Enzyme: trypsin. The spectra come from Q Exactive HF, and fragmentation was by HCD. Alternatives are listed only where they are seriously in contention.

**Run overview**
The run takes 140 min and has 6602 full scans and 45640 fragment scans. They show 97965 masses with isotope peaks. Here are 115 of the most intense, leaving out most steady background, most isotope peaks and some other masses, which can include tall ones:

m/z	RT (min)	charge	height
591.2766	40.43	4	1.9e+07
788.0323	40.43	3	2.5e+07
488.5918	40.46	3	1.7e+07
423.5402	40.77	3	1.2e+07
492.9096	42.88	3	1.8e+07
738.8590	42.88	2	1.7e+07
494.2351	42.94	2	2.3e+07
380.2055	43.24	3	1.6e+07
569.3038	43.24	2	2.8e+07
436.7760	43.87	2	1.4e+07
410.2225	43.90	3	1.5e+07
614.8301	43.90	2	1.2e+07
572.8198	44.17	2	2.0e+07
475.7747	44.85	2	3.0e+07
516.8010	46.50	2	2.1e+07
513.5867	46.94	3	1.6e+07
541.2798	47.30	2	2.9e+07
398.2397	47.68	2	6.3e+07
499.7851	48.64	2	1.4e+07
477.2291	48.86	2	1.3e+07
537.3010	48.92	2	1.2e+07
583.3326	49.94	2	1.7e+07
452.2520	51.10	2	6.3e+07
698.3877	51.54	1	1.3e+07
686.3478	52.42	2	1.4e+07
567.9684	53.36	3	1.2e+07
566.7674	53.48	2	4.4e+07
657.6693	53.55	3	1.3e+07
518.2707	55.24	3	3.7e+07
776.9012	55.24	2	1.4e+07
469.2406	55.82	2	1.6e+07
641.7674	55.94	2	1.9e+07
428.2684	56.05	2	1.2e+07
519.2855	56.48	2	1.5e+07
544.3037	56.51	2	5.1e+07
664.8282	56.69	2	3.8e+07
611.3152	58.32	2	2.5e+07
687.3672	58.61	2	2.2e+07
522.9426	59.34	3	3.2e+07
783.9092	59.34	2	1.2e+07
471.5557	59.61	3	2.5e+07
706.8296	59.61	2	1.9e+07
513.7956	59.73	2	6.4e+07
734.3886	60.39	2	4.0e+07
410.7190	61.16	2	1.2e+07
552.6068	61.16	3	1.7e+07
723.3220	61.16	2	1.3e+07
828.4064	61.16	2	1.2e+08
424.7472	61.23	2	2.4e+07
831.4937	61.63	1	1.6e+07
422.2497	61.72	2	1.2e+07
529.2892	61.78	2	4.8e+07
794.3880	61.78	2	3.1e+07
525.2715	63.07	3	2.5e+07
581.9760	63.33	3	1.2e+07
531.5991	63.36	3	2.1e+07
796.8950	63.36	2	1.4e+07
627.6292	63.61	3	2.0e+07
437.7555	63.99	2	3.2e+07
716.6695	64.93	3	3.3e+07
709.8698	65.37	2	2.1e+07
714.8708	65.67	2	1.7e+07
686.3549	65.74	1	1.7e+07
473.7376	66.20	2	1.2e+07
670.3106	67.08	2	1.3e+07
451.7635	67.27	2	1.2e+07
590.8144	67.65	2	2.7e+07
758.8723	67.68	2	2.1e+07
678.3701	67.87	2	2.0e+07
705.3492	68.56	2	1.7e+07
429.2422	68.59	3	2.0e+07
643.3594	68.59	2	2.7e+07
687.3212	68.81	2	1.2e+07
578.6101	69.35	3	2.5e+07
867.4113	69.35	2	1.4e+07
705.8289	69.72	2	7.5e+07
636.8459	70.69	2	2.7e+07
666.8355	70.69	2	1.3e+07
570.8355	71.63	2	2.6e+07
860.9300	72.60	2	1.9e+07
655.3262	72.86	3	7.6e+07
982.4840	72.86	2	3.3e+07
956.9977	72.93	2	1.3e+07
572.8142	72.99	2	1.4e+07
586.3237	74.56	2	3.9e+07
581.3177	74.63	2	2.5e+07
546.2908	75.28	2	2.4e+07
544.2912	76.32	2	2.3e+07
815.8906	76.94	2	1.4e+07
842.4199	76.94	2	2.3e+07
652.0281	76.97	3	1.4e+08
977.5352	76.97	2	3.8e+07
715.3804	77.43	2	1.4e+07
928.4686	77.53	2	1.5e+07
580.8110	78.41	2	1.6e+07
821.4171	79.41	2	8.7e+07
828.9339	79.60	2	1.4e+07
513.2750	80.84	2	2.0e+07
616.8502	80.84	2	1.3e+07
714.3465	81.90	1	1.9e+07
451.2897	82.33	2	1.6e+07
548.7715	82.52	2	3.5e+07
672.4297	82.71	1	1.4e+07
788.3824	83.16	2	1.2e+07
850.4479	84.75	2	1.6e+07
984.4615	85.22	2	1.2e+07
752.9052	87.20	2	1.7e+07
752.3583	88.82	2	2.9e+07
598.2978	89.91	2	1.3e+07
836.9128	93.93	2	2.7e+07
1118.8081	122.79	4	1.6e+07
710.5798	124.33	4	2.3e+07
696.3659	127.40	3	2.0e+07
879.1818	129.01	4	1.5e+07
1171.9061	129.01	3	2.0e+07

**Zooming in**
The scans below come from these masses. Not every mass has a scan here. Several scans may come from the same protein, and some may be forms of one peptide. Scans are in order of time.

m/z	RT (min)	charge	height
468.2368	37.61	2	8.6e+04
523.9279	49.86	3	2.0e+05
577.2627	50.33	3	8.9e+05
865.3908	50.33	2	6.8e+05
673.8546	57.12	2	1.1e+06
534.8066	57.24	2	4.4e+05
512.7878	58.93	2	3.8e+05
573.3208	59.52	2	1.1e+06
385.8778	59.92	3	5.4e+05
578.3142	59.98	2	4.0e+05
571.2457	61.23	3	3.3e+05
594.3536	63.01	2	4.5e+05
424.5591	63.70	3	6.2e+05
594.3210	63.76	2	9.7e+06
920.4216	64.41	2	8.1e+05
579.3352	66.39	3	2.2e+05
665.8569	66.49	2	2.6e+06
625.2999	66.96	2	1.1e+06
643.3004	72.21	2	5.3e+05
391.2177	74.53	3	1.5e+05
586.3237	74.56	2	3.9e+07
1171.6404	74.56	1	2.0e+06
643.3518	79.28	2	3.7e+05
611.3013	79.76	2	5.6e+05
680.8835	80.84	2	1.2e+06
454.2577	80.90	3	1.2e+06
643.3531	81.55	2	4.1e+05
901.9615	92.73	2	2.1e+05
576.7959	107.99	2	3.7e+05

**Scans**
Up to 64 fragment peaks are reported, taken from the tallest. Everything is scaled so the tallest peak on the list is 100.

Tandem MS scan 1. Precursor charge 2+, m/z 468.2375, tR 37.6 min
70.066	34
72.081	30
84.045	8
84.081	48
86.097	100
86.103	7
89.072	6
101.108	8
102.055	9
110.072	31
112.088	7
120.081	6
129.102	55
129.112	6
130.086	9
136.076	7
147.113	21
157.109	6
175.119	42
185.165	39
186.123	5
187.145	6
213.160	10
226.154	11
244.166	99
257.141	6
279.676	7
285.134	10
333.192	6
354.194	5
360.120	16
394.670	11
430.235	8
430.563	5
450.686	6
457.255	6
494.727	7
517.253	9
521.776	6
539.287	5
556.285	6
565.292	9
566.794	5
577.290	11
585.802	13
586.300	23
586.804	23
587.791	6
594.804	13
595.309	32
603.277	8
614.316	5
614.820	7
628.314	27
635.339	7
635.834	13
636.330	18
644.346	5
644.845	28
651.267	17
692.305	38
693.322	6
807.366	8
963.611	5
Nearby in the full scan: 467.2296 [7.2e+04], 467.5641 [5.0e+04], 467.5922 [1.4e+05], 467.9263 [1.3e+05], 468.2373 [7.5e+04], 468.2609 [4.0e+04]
Ions assigned: 147.11 (y1 +K), 244.17 (y2 +P), 603.28 (y5 +PM(ox)D), 807.37 (y7 +GF), 186.12 (b2 +KG), 333.19 (b3 +F), 577.29 (b5 +PM(ox)), 692.31 (b6 +D), 129.10 (y1-H2O), 130.09 (y1-NH3), 226.15 (y2-H2O), 101.11 (a1), 360.12 (internal-PM(ox)D), 70.07 (imm P), 84.08 (imm K-NH3), 120.08 (imm F)
Possible sequences:
* KGFPM(ox)DPK (99%)

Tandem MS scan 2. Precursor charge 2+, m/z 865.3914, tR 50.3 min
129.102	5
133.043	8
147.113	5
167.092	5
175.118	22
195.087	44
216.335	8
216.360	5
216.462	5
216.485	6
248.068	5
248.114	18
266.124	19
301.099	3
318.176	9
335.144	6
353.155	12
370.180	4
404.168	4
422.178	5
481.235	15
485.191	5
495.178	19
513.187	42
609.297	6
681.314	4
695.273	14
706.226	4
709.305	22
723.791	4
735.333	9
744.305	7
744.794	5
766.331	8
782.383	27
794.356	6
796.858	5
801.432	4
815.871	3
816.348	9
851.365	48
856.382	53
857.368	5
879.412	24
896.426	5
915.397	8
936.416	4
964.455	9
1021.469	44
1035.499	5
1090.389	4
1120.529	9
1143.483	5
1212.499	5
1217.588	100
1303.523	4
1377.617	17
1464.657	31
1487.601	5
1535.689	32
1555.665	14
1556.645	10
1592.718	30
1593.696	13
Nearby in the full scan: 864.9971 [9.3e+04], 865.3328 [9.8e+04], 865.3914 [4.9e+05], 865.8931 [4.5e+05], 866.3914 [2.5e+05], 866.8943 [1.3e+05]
Ions assigned: 175.12 (y1 +R), 695.27 (y6), 851.37 (y8 +GV), 964.46 (y9 +I), 1021.47 (y10 +G), 1120.53 (y11 +V), 1217.59 (y12 +P), 609.30 (y12 2+), 1377.62 (y13 +C(cam)), 1464.66 (y14 +S), 1535.69 (y15 +A), 1592.72 (y16 +G), 796.86 (y16 2+), 195.09 (b2 +HG), 266.12 (b3 +A), 353.16 (b4 +S), 513.19 (b5 +C(cam)), 709.31 (b7 +PV), 766.33 (b8 +G), 879.41 (b9 +I), 1035.50 (b11 +GV), 1555.67 (b16), 248.11 (b3-H2O), 335.14 (b4-H2O), 495.18 (b5-H2O), 167.09 (a2), 485.19 (a5), 681.31 (a7), 856.38 (prec-H2O 2+), 248.07 (internal-SC(cam)), 133.04 (imm C(cam))
Possible sequences:
* HGASC(cam)PVGIGVSC(cam)SADR (99%)

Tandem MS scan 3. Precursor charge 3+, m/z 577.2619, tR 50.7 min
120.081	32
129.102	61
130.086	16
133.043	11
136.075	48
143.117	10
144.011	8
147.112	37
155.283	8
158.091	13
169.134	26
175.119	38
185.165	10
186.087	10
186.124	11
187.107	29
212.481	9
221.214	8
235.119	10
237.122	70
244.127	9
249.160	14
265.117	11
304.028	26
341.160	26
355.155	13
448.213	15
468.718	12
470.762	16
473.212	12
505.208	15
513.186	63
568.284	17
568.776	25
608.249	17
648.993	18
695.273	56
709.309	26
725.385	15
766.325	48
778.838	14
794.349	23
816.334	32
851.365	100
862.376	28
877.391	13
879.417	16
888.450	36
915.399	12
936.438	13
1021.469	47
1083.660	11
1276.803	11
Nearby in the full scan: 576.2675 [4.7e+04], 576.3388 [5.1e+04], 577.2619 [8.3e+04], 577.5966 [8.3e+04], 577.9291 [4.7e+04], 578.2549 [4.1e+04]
The same neutral mass as scan 2, in a different charge state and at about the same time. The peaks in common include scan 2's b5, b7, b8, b9, y1, y6, y8 and y10.
Ions assigned: 175.12 (y1 +R), 448.21 (y4 +SAD), 608.25 (y5 +C(cam)), 695.27 (y6 +S), 794.35 (y7 +V), 851.37 (y8 +G), 1021.47 (y10 +GI), 513.19 (b5), 709.31 (b7 +PV), 355.16 (b7 2+), 766.33 (b8 +G), 879.42 (b9 +I), 936.44 (b10 +G), 468.72 (b10 2+), 158.09 (y1-NH3), 244.13 (internal-GVS), 133.04 (imm C(cam))
Possible sequences:
* HGASC(cam)PVGIGVSC(cam)SADR (99%)

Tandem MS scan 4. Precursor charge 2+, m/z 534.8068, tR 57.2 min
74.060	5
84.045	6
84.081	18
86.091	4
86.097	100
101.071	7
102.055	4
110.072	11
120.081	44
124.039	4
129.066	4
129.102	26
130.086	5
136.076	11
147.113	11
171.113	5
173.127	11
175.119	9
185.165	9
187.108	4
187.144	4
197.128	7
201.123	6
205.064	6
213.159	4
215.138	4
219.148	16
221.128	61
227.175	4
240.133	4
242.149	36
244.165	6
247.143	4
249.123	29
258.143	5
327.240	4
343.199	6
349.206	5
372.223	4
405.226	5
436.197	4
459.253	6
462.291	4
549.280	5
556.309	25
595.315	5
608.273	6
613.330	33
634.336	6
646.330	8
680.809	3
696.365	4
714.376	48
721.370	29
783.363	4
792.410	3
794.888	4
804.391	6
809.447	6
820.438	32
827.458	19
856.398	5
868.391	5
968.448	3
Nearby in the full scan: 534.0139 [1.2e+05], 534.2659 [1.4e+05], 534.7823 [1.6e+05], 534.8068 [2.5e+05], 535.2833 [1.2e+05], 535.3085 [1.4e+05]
Ions assigned: 147.11 (y1 +K), 459.25 (y5), 556.31 (y6 +P), 613.33 (y7 +G), 714.38 (y8 +T), 827.46 (y9 +L), 129.07 (b2 +GA), 242.15 (b3 +I), 129.10 (y1-H2O), 130.09 (y1-NH3), 187.11 (y2-NH3), 595.32 (y7-H2O), 696.37 (y8-H2O), 809.45 (y9-H2O), 405.23 (y9-H2O 2+), 101.07 (a2), 187.14 (internal-LT-CO), 197.13 (internal-LT-H2O), 215.14 (internal-LT), 227.18 (internal-IL), 74.06 (imm T), 84.08 (imm K-NH3), 86.10 (imm L/I)
Possible sequences:
* GAILTGPPGTGK (50%)
* GALLTGPPGTGK (50%)
I/L variants: identical fragment masses.

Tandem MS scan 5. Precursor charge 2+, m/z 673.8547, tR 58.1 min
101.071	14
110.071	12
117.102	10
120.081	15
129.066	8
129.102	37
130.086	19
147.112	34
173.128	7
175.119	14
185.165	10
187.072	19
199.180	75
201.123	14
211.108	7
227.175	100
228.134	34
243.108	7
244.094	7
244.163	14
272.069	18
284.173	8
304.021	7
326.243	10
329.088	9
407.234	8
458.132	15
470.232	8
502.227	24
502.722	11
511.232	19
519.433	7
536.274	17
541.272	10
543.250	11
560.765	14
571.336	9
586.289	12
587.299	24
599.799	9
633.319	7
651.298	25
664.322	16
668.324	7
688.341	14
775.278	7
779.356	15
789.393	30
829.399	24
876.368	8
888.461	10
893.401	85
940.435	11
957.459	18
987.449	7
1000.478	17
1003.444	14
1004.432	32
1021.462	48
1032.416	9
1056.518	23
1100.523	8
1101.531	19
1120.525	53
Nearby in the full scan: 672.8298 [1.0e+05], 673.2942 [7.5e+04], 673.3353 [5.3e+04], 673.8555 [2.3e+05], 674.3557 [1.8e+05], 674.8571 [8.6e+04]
Ions assigned: 147.11 (y1 +K), 407.23 (y3 +M(ox)L), 536.27 (y4 +E), 651.30 (y5 +D), 779.36 (y6 +Q), 893.40 (y7 +N), 1021.46 (y8 +Q), 511.23 (y8 2+), 1120.53 (y9 +V), 560.77 (y9 2+), 227.18 (b2 +LL), 326.24 (b3 +V), 129.10 (y1-H2O), 130.09 (y1-NH3), 587.30 (y5-CH4SO), 829.40 (y7-CH4SO), 876.37 (y7-NH3), 957.46 (y8-CH4SO), 1003.44 (y8-H2O), 1004.43 (y8-NH3), 502.23 (y8-H2O 2+), 502.72 (y8-NH3 2+), 199.18 (a2), 228.13 (internal-VQ), 243.11 (internal-QN), 244.09 (internal-QD), 470.23 (internal-VQNQ), 101.07 (imm Q)
Possible sequences:
* LLVQNQDEM(ox)LK (50%)
* LLVQNQDEM(ox)IK (50%)
I/L variants: identical fragment masses.

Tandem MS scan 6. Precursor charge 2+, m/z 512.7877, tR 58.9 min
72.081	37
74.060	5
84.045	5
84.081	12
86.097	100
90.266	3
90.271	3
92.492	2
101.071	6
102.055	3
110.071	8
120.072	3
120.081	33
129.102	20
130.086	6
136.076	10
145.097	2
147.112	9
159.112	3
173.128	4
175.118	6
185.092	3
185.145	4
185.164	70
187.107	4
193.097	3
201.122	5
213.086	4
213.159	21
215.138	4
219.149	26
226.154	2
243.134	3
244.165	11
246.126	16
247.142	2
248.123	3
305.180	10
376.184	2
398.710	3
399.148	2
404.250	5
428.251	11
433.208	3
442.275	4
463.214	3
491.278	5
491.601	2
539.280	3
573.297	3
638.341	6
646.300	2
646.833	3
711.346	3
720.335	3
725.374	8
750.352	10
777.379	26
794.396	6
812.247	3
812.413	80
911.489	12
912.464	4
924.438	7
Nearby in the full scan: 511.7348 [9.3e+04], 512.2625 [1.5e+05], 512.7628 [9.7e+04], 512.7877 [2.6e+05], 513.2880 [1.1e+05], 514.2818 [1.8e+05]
Ions assigned: 147.11 (y1 +K), 305.18 (y3 +GT), 404.25 (y4 +V), 491.28 (y5 +S), 638.34 (y6 +F), 725.37 (y7 +S), 812.41 (y8 +S), 911.49 (y9 +V), 213.16 (b2 +LV), 129.10 (y1-H2O), 130.09 (y1-NH3), 794.40 (y8-H2O), 185.16 (a2), 159.11 (internal-VS-CO), 187.11 (internal-VS), 72.08 (imm V), 74.06 (imm T), 84.08 (imm K-NH3), 86.10 (imm L/I), 120.08 (imm F)
Possible sequences:
* LVSSFSVGTK (99%)

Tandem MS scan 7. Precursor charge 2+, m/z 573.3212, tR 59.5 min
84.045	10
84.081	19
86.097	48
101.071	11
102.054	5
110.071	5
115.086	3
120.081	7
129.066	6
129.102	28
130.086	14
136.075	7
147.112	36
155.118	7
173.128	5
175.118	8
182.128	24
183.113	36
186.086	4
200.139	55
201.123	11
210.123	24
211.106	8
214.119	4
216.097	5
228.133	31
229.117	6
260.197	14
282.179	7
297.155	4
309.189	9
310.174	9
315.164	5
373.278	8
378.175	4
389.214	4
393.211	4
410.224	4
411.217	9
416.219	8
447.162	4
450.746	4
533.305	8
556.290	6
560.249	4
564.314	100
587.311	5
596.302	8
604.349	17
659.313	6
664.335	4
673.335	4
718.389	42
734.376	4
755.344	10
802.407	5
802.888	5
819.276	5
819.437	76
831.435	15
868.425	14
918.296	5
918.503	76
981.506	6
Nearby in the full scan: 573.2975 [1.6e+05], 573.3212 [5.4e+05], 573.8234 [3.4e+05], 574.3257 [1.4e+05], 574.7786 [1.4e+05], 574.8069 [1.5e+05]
Ions assigned: 147.11 (y1 +K), 260.20 (y2 +I), 373.28 (y3 +L), 533.31 (y4 +C(cam)), 604.35 (y5 +A), 718.39 (y6 +N), 819.44 (y7 +T), 410.22 (y7 2+), 918.50 (y8 +V), 228.13 (b2 +QV), 129.10 (y1-H2O), 130.09 (y1-NH3), 802.41 (y7-NH3), 450.75 (y8-H2O 2+), 210.12 (b2-H2O), 211.11 (b2-NH3), 309.19 (b3-H2O), 310.17 (b3-NH3), 411.22 (b4-NH3), 596.30 (b6-NH3), 755.34 (b7-H2O), 868.43 (b8-H2O), 981.51 (b9-H2O), 101.07 (a1), 200.14 (a2), 564.31 (prec-H2O 2+), 173.13 (internal-VT-CO), 183.11 (internal-VT-H2O), 186.09 (internal-NA), 201.12 (internal-VT), 216.10 (internal-TN), 297.16 (internal-VTN-H2O), 315.16 (internal-VTN), 447.16 (internal-TNAC(cam)), 84.05 (imm Q-NH3), 84.08 (imm K-NH3), 86.10 (imm L/I)
Possible sequences:
* QVVTNAC(cam)LIK (99%)

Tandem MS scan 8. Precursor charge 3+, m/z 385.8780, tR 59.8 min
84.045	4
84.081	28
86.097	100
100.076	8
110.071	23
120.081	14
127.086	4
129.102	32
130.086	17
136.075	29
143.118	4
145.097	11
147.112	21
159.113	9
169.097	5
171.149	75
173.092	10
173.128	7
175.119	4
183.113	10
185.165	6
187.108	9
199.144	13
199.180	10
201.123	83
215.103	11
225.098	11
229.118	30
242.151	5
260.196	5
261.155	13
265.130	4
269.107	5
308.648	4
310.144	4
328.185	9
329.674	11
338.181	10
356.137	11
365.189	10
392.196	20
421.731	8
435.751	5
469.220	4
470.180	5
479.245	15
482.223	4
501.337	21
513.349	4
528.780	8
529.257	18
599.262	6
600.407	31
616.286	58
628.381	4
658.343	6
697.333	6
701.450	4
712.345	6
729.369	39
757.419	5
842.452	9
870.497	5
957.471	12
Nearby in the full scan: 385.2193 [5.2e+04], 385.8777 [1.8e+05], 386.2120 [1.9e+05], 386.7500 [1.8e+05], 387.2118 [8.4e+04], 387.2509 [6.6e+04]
Ions assigned: 616.29 (y4), 308.65 (y4 2+), 729.37 (y5 +L), 365.19 (y5 2+), 842.45 (y6 +L), 421.73 (y6 2+), 957.47 (y7 +D), 479.25 (y7 2+), 528.78 (y8 2+ +V), 199.14 (b2 +VV), 599.26 (y4-NH3), 712.35 (y5-NH3), 171.15 (a2), 187.11 (internal-VD-CO), 201.12 (internal-DL-CO), 215.10 (internal-VD), 229.12 (internal-DL), 328.19 (internal-VDL), 86.10 (imm L/I), 120.08 (imm F), 136.08 (imm Y)
Possible sequences:
* VVDLLRYMF (98%)

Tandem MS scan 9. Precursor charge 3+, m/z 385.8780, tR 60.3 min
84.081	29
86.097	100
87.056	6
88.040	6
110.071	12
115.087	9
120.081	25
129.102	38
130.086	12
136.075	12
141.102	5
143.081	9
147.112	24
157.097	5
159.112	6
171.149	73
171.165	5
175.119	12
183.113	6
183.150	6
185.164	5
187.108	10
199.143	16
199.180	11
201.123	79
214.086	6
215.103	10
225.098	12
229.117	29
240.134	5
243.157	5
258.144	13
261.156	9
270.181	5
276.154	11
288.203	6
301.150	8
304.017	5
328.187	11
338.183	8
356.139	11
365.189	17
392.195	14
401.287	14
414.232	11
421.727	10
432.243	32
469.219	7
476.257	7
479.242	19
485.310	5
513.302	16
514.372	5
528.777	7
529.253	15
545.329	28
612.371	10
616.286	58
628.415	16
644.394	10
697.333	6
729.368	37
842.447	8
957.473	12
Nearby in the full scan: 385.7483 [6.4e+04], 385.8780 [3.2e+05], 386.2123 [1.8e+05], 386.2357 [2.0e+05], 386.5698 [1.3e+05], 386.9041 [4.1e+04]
Same precursor as scan 8 and at about the same time. Recurring here: that scan's y4, y5, y5 2+, y6, y6 2+, y7, y7 2+ and y8 2+.
Ions assigned: 616.29 (y4), 729.37 (y5 +L), 365.19 (y5 2+), 842.45 (y6 +L), 421.73 (y6 2+), 957.47 (y7 +D), 479.24 (y7 2+), 528.78 (y8 2+ +V), 199.14 (b2 +VV), 171.15 (a2), 86.10 (imm L/I), 88.04 (imm D), 120.08 (imm F), 136.08 (imm Y)
Possible sequences:
* VVDLLRYMF (95%)

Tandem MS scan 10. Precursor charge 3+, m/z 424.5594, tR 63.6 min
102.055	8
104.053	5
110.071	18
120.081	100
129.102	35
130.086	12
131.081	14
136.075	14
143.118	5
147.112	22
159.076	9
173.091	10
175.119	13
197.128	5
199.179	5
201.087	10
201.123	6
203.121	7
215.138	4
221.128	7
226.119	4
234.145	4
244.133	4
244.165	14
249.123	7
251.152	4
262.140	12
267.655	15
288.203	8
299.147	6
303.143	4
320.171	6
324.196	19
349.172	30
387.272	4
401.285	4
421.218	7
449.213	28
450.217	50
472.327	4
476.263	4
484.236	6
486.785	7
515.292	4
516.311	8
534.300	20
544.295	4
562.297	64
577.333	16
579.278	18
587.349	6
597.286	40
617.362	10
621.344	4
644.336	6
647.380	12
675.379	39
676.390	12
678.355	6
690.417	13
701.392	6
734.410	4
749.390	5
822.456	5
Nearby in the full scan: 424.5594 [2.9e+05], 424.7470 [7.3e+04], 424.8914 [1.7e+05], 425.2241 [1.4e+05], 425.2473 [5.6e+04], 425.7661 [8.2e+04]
Ions assigned: no assignments
Possible sequences: none found

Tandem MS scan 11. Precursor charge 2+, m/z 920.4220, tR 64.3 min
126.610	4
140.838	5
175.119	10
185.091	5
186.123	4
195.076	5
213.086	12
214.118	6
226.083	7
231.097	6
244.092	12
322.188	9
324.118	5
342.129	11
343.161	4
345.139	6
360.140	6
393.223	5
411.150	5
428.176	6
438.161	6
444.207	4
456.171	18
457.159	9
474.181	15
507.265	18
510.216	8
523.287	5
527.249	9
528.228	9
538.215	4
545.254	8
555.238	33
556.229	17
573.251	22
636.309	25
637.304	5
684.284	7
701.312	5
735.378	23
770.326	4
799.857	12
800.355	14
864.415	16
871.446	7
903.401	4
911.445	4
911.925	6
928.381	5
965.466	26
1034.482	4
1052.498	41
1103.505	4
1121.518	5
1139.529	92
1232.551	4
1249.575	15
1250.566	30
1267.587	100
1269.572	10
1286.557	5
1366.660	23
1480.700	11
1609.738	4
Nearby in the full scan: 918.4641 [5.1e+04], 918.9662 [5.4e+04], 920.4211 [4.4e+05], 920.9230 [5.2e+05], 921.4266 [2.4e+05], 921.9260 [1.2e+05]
Ions assigned: no assignments
Possible sequences: unassigned

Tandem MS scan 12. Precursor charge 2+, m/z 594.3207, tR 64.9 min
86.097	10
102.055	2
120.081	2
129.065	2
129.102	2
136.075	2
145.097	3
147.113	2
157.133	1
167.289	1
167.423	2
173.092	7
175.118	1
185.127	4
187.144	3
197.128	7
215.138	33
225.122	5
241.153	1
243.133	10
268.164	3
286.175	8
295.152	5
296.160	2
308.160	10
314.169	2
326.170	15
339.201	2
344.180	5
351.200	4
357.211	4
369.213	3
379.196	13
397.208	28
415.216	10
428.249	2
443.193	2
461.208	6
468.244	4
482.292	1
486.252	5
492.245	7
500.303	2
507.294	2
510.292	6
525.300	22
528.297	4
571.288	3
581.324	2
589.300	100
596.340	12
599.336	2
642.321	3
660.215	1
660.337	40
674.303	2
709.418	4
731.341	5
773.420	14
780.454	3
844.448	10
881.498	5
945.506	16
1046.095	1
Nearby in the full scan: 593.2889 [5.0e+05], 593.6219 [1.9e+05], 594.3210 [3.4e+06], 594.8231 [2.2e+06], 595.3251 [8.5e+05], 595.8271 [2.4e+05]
Ions assigned: 147.11 (y1 +K), 492.25 (y4 +PTM(ox)), 589.30 (y5 +P), 295.15 (y5 2+), 660.34 (y6 +A), 773.42 (y7 +L), 844.45 (y8 +A), 945.51 (y9 +T), 243.13 (b2 +EI), 344.18 (b3 +T), 415.22 (b4 +A), 528.30 (b5 +L), 599.34 (b6 +A), 129.10 (y1-H2O), 428.25 (y4-CH4SO), 525.30 (y5-CH4SO), 571.29 (y5-H2O), 596.34 (y6-CH4SO), 642.32 (y6-H2O), 709.42 (y7-CH4SO), 780.45 (y8-CH4SO), 225.12 (b2-H2O), 326.17 (b3-H2O), 397.21 (b4-H2O), 510.29 (b5-H2O), 581.32 (b6-H2O), 102.06 (a1), 215.14 (a2), 500.30 (a5), 145.10 (internal-TA-CO), 157.13 (internal-AL-CO), 173.09 (internal-TA), 185.13 (internal-AL), 268.16 (internal-ITA-H2O), 286.18 (internal-ITA), 296.16 (internal-PPT), 357.21 (internal-TALA), 443.19 (internal-PPTM(ox)), 86.10 (imm L/I)
Possible sequences:
* EITALAPPTM(ox)K (98%)

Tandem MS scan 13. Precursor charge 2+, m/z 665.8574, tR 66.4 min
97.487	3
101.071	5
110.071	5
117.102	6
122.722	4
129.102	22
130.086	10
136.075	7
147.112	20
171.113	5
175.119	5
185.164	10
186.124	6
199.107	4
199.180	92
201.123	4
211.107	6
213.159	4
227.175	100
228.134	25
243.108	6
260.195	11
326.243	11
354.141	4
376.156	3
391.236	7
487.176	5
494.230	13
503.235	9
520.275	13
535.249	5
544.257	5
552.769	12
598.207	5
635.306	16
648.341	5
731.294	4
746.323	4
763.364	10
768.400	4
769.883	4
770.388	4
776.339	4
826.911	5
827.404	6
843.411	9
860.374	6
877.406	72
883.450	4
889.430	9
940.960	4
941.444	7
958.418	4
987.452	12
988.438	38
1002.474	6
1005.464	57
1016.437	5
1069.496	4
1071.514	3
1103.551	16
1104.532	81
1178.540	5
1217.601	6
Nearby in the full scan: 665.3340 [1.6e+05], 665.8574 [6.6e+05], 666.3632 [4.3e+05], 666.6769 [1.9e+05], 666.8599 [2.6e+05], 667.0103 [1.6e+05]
Ions assigned: 147.11 (y1 +K), 260.20 (y2 +L), 391.24 (y3 +M), 520.28 (y4 +E), 635.31 (y5 +D), 763.36 (y6 +Q), 877.41 (y7 +N), 1005.46 (y8 +Q), 503.24 (y8 2+), 1104.53 (y9 +V), 552.77 (y9 2+), 227.18 (b2 +LL), 326.24 (b3 +V), 1071.51 (b9), 129.10 (y1-H2O), 130.09 (y1-NH3), 860.37 (y7-NH3), 987.45 (y8-H2O), 988.44 (y8-NH3), 494.23 (y8-H2O 2+), 544.26 (y9-NH3 2+), 199.18 (a2), 185.16 (internal-LV-CO), 213.16 (internal-LV), 228.13 (internal-VQ), 243.11 (internal-QN), 487.18 (internal-NQDE), 101.07 (imm Q)
Possible sequences:
* LLVQNQDEMLK (50%)
* LLVQNQDEMIK (50%)
I/L variants: identical fragment masses.

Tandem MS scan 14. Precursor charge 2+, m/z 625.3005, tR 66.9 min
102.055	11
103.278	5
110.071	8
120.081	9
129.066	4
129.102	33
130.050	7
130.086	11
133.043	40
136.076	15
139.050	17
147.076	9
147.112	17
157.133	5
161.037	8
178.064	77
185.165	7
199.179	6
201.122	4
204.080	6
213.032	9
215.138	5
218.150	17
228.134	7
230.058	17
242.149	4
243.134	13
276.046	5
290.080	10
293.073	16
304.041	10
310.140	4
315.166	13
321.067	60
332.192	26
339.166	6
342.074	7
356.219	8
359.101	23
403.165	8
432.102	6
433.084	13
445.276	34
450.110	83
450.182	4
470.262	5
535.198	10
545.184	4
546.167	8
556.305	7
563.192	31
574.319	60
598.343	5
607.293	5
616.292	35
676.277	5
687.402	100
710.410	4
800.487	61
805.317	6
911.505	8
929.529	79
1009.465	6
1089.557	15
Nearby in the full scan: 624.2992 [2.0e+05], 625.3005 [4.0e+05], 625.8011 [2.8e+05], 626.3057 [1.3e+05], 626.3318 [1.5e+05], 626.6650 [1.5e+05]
Ions assigned: 147.11 (y1 +K), 218.15 (y2 +A), 332.19 (y3 +N), 445.28 (y4 +L), 574.32 (y5 +E), 687.40 (y6 +I), 800.49 (y7 +I), 929.53 (y8 +E), 1089.56 (y9 +C(cam)), 321.07 (b2 +C(cam)C(cam)), 450.11 (b3 +E), 563.19 (b4 +I), 676.28 (b5 +I), 805.32 (b6 +E), 129.10 (y1-H2O), 130.09 (y1-NH3), 201.12 (y2-NH3), 315.17 (y3-NH3), 556.31 (y5-H2O), 432.10 (b3-H2O), 545.18 (b4-H2O), 133.04 (a1), 293.07 (a2), 535.20 (a4), 616.29 (prec-H2O 2+), 215.14 (internal-EI-CO), 228.13 (internal-LN), 243.13 (internal-EI), 290.08 (internal-C(cam)E), 356.22 (internal-EII), 403.17 (internal-C(cam)EI), 470.26 (internal-IELN), 102.06 (imm E)
Possible sequences:
* C(cam)C(cam)EIIELNAK (99%)

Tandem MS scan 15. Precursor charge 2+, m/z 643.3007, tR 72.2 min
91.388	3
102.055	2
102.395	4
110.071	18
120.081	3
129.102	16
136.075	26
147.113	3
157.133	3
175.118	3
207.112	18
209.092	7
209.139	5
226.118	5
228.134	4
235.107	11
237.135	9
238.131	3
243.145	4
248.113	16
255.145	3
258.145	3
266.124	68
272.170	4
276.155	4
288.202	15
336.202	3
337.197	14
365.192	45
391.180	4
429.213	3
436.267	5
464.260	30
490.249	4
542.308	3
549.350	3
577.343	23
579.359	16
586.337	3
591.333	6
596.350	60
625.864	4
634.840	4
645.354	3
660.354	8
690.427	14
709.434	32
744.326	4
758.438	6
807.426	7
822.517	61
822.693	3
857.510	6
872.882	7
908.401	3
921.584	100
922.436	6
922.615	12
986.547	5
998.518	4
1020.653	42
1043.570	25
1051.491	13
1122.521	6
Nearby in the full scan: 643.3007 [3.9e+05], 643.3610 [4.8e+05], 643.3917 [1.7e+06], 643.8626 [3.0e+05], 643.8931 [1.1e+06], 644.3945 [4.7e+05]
Ions assigned: 147.11 (y1 +K), 276.16 (y2 +E), 391.18 (y3 +D), 490.25 (y4 +V), 660.35 (y6 +GI), 807.43 (y7 +F), 1051.49 (y9 +ED), 1122.52 (y10 +A), 235.11 (b2 +YA), 129.10 (y1-H2O), 258.15 (y2-H2O), 207.11 (a2), 102.06 (imm E), 120.08 (imm F), 136.08 (imm Y)
Possible sequences:
* YAEDFGIVDEK (90%)

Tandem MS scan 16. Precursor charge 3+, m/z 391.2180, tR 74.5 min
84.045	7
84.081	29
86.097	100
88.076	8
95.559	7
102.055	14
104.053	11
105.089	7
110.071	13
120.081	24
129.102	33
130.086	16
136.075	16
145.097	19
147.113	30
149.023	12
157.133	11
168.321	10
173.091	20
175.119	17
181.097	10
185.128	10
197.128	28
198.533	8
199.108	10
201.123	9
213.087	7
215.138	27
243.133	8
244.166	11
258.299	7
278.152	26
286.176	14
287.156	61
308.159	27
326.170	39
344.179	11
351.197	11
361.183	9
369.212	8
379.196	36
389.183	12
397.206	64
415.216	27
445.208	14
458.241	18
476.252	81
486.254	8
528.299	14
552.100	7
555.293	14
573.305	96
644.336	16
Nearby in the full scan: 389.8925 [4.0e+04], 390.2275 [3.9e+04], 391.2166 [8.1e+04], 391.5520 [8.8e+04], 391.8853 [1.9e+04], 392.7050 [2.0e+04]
Relative to scan 12, this peptide measures about 15.99 Da lighter. The peaks in common include that scan's b2, b3, b4, b5 and y1. Shifted by that mass, divided by the ion's charge: scan 12's y4 to 476.25, y5 to 573.31, y5 2+ to 287.16, y6 to 644.34.
Ions assigned: 147.11 (y1 +K), 278.15 (y2 +M), 379.20 (y3 +T), 476.25 (y4 +P), 573.31 (y5 +P), 287.16 (y5 2+), 644.34 (y6 +A), 243.13 (b2 +EI), 344.18 (b3 +T), 415.22 (b4 +A), 528.30 (b5 +L), 129.10 (y1-H2O), 130.09 (y1-NH3), 361.18 (y3-H2O), 181.10 (y3-H2O 2+), 458.24 (y4-H2O), 555.29 (y5-H2O), 326.17 (b3-H2O), 397.21 (b4-H2O), 102.06 (a1), 215.14 (a2), 145.10 (internal-TA-CO), 157.13 (internal-AL-CO), 173.09 (internal-TA), 185.13 (internal-AL), 199.11 (internal-PT), 286.18 (internal-ITA), 84.05 (imm E-H2O), 84.08 (imm K-NH3), 86.10 (imm L/I), 104.05 (imm M)
Possible sequences:
* EITALAPPTMK (99%)

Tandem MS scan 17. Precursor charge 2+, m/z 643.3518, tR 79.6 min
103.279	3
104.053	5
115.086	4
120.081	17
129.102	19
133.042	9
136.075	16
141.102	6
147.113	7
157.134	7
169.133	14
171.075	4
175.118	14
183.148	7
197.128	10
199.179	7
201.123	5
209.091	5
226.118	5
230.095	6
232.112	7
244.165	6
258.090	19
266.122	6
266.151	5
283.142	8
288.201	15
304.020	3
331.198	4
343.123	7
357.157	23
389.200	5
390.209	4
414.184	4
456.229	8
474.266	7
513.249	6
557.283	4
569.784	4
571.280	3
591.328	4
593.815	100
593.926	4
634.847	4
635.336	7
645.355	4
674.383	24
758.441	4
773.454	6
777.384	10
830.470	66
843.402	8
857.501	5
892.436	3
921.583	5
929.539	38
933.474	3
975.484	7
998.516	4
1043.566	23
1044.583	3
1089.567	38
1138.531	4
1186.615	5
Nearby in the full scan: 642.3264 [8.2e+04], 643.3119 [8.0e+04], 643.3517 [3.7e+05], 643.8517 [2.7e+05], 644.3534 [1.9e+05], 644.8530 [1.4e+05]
Ions assigned: 175.12 (y1 +R), 474.27 (y4 +GIE), 674.38 (y6 +SI), 773.45 (y7 +V), 830.47 (y8 +G), 929.54 (y9 +V), 1089.57 (y10 +C(cam)), 1186.62 (y11 +P), 593.82 (y11 2+), 197.13 (b2 +VP), 357.16 (b3 +C(cam)), 456.23 (b4 +V), 513.25 (b5 +G), 169.13 (a2), 201.12 (internal-SI), 230.10 (internal-PC(cam)-CO), 258.09 (internal-PC(cam)), 133.04 (imm C(cam))
Possible sequences:
* VPC(cam)VGVSIGIER (99%)

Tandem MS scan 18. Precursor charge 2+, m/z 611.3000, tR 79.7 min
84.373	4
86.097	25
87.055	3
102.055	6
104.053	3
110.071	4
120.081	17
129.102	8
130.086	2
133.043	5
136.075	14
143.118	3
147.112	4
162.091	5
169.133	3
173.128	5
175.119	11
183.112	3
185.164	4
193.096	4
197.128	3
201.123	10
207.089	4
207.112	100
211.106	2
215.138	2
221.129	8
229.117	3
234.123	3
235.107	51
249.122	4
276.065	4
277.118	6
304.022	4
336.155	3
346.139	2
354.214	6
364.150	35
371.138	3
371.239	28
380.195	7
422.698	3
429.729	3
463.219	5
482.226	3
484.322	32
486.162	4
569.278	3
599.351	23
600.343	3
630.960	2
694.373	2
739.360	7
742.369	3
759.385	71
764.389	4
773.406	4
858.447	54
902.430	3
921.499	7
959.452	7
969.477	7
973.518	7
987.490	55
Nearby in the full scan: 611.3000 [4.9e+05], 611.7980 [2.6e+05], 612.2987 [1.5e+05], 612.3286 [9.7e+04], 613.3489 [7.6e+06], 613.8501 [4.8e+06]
Ions assigned: 175.12 (y1 +R), 371.24 (y3 +PV), 484.32 (y4 +L), 599.35 (y5 +D), 759.39 (y6 +C(cam)), 380.20 (y6 2+), 858.45 (y7 +V), 429.73 (y7 2+), 987.49 (y8 +E), 235.11 (b2 +SF), 364.15 (b3 +E), 463.22 (b4 +V), 354.21 (y3-NH3), 969.48 (y8-H2O), 346.14 (b3-H2O), 207.11 (a2), 336.16 (a3), 169.13 (internal-PV-CO), 197.13 (internal-PV), 201.12 (internal-EV-CO), 211.11 (internal-EV-H2O), 229.12 (internal-EV), 249.12 (internal-FE-CO), 276.07 (internal-C(cam)D), 277.12 (internal-FE), 86.10 (imm L/I), 102.06 (imm E), 120.08 (imm F), 133.04 (imm C(cam))
Possible sequences:
* SFEVC(cam)DLPVR (99%)

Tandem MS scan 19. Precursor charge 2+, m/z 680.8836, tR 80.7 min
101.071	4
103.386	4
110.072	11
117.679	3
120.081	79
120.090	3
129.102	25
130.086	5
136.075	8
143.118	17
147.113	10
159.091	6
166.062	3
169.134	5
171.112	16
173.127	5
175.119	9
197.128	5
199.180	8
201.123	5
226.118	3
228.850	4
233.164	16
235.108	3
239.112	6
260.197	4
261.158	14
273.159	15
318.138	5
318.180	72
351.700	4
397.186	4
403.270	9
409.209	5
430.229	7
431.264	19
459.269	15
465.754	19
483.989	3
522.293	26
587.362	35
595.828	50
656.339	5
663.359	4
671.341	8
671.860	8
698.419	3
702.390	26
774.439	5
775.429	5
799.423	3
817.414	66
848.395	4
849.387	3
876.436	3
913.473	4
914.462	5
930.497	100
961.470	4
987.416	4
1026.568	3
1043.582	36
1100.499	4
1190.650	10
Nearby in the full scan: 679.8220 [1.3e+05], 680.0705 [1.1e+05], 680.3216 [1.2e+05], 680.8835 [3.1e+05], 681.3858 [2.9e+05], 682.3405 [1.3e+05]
Ions assigned: 175.12 (y1 +R), 459.27 (y4 +GNL), 587.36 (y5 +K), 702.39 (y6 +D), 351.70 (y6 2+), 817.41 (y7 +D), 409.21 (y7 2+), 930.50 (y8 +I), 465.75 (y8 2+), 1043.58 (y9 +I), 522.29 (y9 2+), 1190.65 (y10 +F), 595.83 (y10 2+), 171.11 (b2 +GL), 318.18 (b3 +F), 431.26 (b4 +I), 913.47 (y8-NH3), 1026.57 (y9-NH3), 143.12 (a2), 403.27 (a4), 233.16 (internal-LF-CO), 261.16 (internal-LF), 120.08 (imm F)
Possible sequences:
* GLFIIDDKGNLR (99%)

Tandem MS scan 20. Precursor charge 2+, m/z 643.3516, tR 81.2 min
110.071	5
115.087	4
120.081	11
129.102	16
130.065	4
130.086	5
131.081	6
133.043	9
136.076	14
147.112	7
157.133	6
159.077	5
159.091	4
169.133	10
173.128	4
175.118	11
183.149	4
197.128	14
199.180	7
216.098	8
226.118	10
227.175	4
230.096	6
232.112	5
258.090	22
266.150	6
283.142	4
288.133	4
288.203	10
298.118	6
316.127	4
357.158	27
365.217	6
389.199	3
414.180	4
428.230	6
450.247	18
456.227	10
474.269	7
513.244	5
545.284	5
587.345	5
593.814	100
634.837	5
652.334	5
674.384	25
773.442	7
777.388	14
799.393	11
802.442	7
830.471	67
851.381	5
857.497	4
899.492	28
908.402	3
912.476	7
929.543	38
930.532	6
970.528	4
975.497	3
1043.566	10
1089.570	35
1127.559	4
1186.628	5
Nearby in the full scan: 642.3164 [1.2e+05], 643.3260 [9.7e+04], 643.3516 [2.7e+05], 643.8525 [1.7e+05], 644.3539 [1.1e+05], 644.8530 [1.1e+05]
The same precursor as scan 17, but 2 min later. Recurring here: scan 17's y4, y6, y7, y8, y9, y10, y11 and y11 2+.
Ions assigned: 175.12 (y1 +R), 474.27 (y4 +GIE), 587.35 (y5 +I), 674.38 (y6 +S), 773.44 (y7 +V), 830.47 (y8 +G), 929.54 (y9 +V), 1089.57 (y10 +C(cam)), 545.28 (y10 2+), 1186.63 (y11 +P), 593.81 (y11 2+), 197.13 (b2 +VP), 357.16 (b3 +C(cam)), 456.23 (b4 +V), 513.24 (b5 +G), 169.13 (a2), 428.23 (a4), 634.84 (prec-NH3 2+), 230.10 (internal-PC(cam)-CO), 258.09 (internal-PC(cam)), 414.18 (internal-PC(cam)VG), 133.04 (imm C(cam))
Possible sequences:
* VPC(cam)VGVSIGIER (99%)

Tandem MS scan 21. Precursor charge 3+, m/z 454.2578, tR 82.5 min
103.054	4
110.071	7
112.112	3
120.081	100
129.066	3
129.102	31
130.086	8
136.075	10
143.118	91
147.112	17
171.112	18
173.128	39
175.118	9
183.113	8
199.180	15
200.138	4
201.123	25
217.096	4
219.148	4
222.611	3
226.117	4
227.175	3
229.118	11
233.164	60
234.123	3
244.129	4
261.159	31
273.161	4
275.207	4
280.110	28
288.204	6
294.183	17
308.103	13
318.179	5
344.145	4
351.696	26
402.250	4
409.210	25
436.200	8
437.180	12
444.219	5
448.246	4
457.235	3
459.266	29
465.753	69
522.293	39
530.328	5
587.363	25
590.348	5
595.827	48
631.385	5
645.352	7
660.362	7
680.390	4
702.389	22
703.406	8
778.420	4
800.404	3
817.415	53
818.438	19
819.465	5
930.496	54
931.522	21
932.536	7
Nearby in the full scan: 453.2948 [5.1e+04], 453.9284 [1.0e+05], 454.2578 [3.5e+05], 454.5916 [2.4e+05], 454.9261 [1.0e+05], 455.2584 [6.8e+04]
The same neutral mass as scan 19, in a different charge state, but 2 min later. Recurring here: that scan's y6, y6 2+, y7, y7 2+, y8, y8 2+, y9 2+ and y10 2+.
Ions assigned: 175.12 (y1 +R), 288.20 (y2 +L), 459.27 (y4 +GN), 587.36 (y5 +K), 294.18 (y5 2+), 702.39 (y6 +D), 351.70 (y6 2+), 817.42 (y7 +D), 409.21 (y7 2+), 930.50 (y8 +I), 465.75 (y8 2+), 522.29 (y9 2+ +I), 595.83 (y10 2+ +F), 171.11 (b2 +GL), 318.18 (b3 +F), 457.24 (y8-NH3 2+), 143.12 (a2), 199.18 (internal-II-CO), 201.12 (internal-ID-CO), 227.18 (internal-II), 229.12 (internal-ID), 233.16 (internal-LF-CO), 244.13 (internal-DK), 261.16 (internal-LF), 344.15 (internal-IDD), 120.08 (imm F)
Possible sequences:
* GLFIIDDKGNLR (99%)

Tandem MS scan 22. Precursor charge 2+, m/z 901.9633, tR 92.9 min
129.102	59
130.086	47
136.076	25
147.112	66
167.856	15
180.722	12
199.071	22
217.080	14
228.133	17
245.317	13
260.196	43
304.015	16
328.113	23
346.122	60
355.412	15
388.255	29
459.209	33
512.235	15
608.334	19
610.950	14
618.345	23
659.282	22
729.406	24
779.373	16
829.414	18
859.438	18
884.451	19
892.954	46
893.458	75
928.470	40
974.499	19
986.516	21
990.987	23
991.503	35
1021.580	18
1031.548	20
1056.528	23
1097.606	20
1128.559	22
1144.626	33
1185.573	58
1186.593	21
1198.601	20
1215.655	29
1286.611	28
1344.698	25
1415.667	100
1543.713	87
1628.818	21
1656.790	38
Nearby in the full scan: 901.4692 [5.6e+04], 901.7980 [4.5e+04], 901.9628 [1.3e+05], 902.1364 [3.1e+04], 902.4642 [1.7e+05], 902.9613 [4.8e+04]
Ions assigned: 147.11 (y1 +K), 260.20 (y2 +L), 388.26 (y3 +Q), 618.35 (y5 +TE), 1031.55 (y8 +RQE), 1144.63 (y9 +L), 1215.66 (y10 +A), 608.33 (y10 2+), 1344.70 (y11 +E), 729.41 (y12 2+ +L), 217.08 (b2 +(ac)-SS), 346.12 (b3 +E), 459.21 (b4 +L), 659.28 (b6 +EA), 928.47 (b8 +LR), 1056.53 (b9 +Q), 1185.57 (b10 +E), 1286.61 (b11 +T), 1415.67 (b12 +E), 1543.71 (b13 +Q), 1656.79 (b14 +L), 129.10 (y1-H2O), 130.09 (y1-NH3), 199.07 (b2-H2O), 328.11 (b3-H2O), 892.95 (prec-H2O 2+), 893.46 (prec-NH3 2+)
Possible sequences:
* (ac)-SSELEALRQETEQLK (99%)

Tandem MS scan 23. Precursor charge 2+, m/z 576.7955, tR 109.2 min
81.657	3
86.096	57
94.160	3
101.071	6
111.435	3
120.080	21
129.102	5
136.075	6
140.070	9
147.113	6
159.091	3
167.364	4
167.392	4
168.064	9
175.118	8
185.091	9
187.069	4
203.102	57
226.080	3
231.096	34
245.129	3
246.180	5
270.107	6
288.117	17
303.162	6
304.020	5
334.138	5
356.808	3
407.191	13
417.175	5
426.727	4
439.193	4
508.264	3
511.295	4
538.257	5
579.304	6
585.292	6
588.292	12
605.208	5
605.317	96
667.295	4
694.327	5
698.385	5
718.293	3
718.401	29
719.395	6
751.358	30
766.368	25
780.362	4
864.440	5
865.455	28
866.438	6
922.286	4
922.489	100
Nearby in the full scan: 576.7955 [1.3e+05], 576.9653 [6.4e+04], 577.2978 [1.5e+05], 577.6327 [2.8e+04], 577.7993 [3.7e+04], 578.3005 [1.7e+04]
Ions assigned: 175.12 (y1 +R), 508.26 (y3 +FW), 605.32 (y4 +P), 303.16 (y4 2+), 718.40 (y5 +L), 922.49 (y7 +GF), 231.10 (b2 +TE), 288.12 (b3 +G), 588.29 (y4-NH3), 270.11 (b3-H2O), 417.18 (b4-H2O), 203.10 (a2), 187.07 (internal-EG), 245.13 (internal-PF), 334.14 (internal-EGF), 86.10 (imm L/I), 120.08 (imm F), 159.09 (imm W)
Possible sequences:
* TEGFLPFWR (99%)

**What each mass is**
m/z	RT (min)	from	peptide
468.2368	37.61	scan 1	KGFPM(ox)DPK
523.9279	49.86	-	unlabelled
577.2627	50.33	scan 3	HGASC(cam)PVGIGVSC(cam)SADR
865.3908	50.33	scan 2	HGASC(cam)PVGIGVSC(cam)SADR
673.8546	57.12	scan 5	LLVQNQDEM(ox)LK (I or L uncertain)
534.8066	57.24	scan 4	GAILTGPPGTGK (I or L uncertain)
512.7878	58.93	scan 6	LVSSFSVGTK
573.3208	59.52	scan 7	QVVTNAC(cam)LIK
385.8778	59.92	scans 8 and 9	VVDLLRYMF
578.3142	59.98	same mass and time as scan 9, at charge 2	VVDLLRYMF
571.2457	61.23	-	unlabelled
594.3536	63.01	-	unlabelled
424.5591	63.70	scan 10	unlabelled
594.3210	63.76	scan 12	EITALAPPTM(ox)K
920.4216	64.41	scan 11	unlabelled
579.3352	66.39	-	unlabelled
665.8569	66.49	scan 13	LLVQNQDEMLK (I or L uncertain)
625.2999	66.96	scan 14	C(cam)C(cam)EIIELNAK
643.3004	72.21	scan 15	YAEDFGIVDEK
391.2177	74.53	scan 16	EITALAPPTMK
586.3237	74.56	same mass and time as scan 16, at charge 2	EITALAPPTMK
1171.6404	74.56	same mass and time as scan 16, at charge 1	EITALAPPTMK
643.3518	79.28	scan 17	VPC(cam)VGVSIGIER
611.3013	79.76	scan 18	SFEVC(cam)DLPVR
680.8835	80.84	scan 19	GLFIIDDKGNLR
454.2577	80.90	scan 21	GLFIIDDKGNLR
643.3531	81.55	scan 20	VPC(cam)VGVSIGIER
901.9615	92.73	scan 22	(ac)-SSELEALRQETEQLK
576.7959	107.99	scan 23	TEGFLPFWR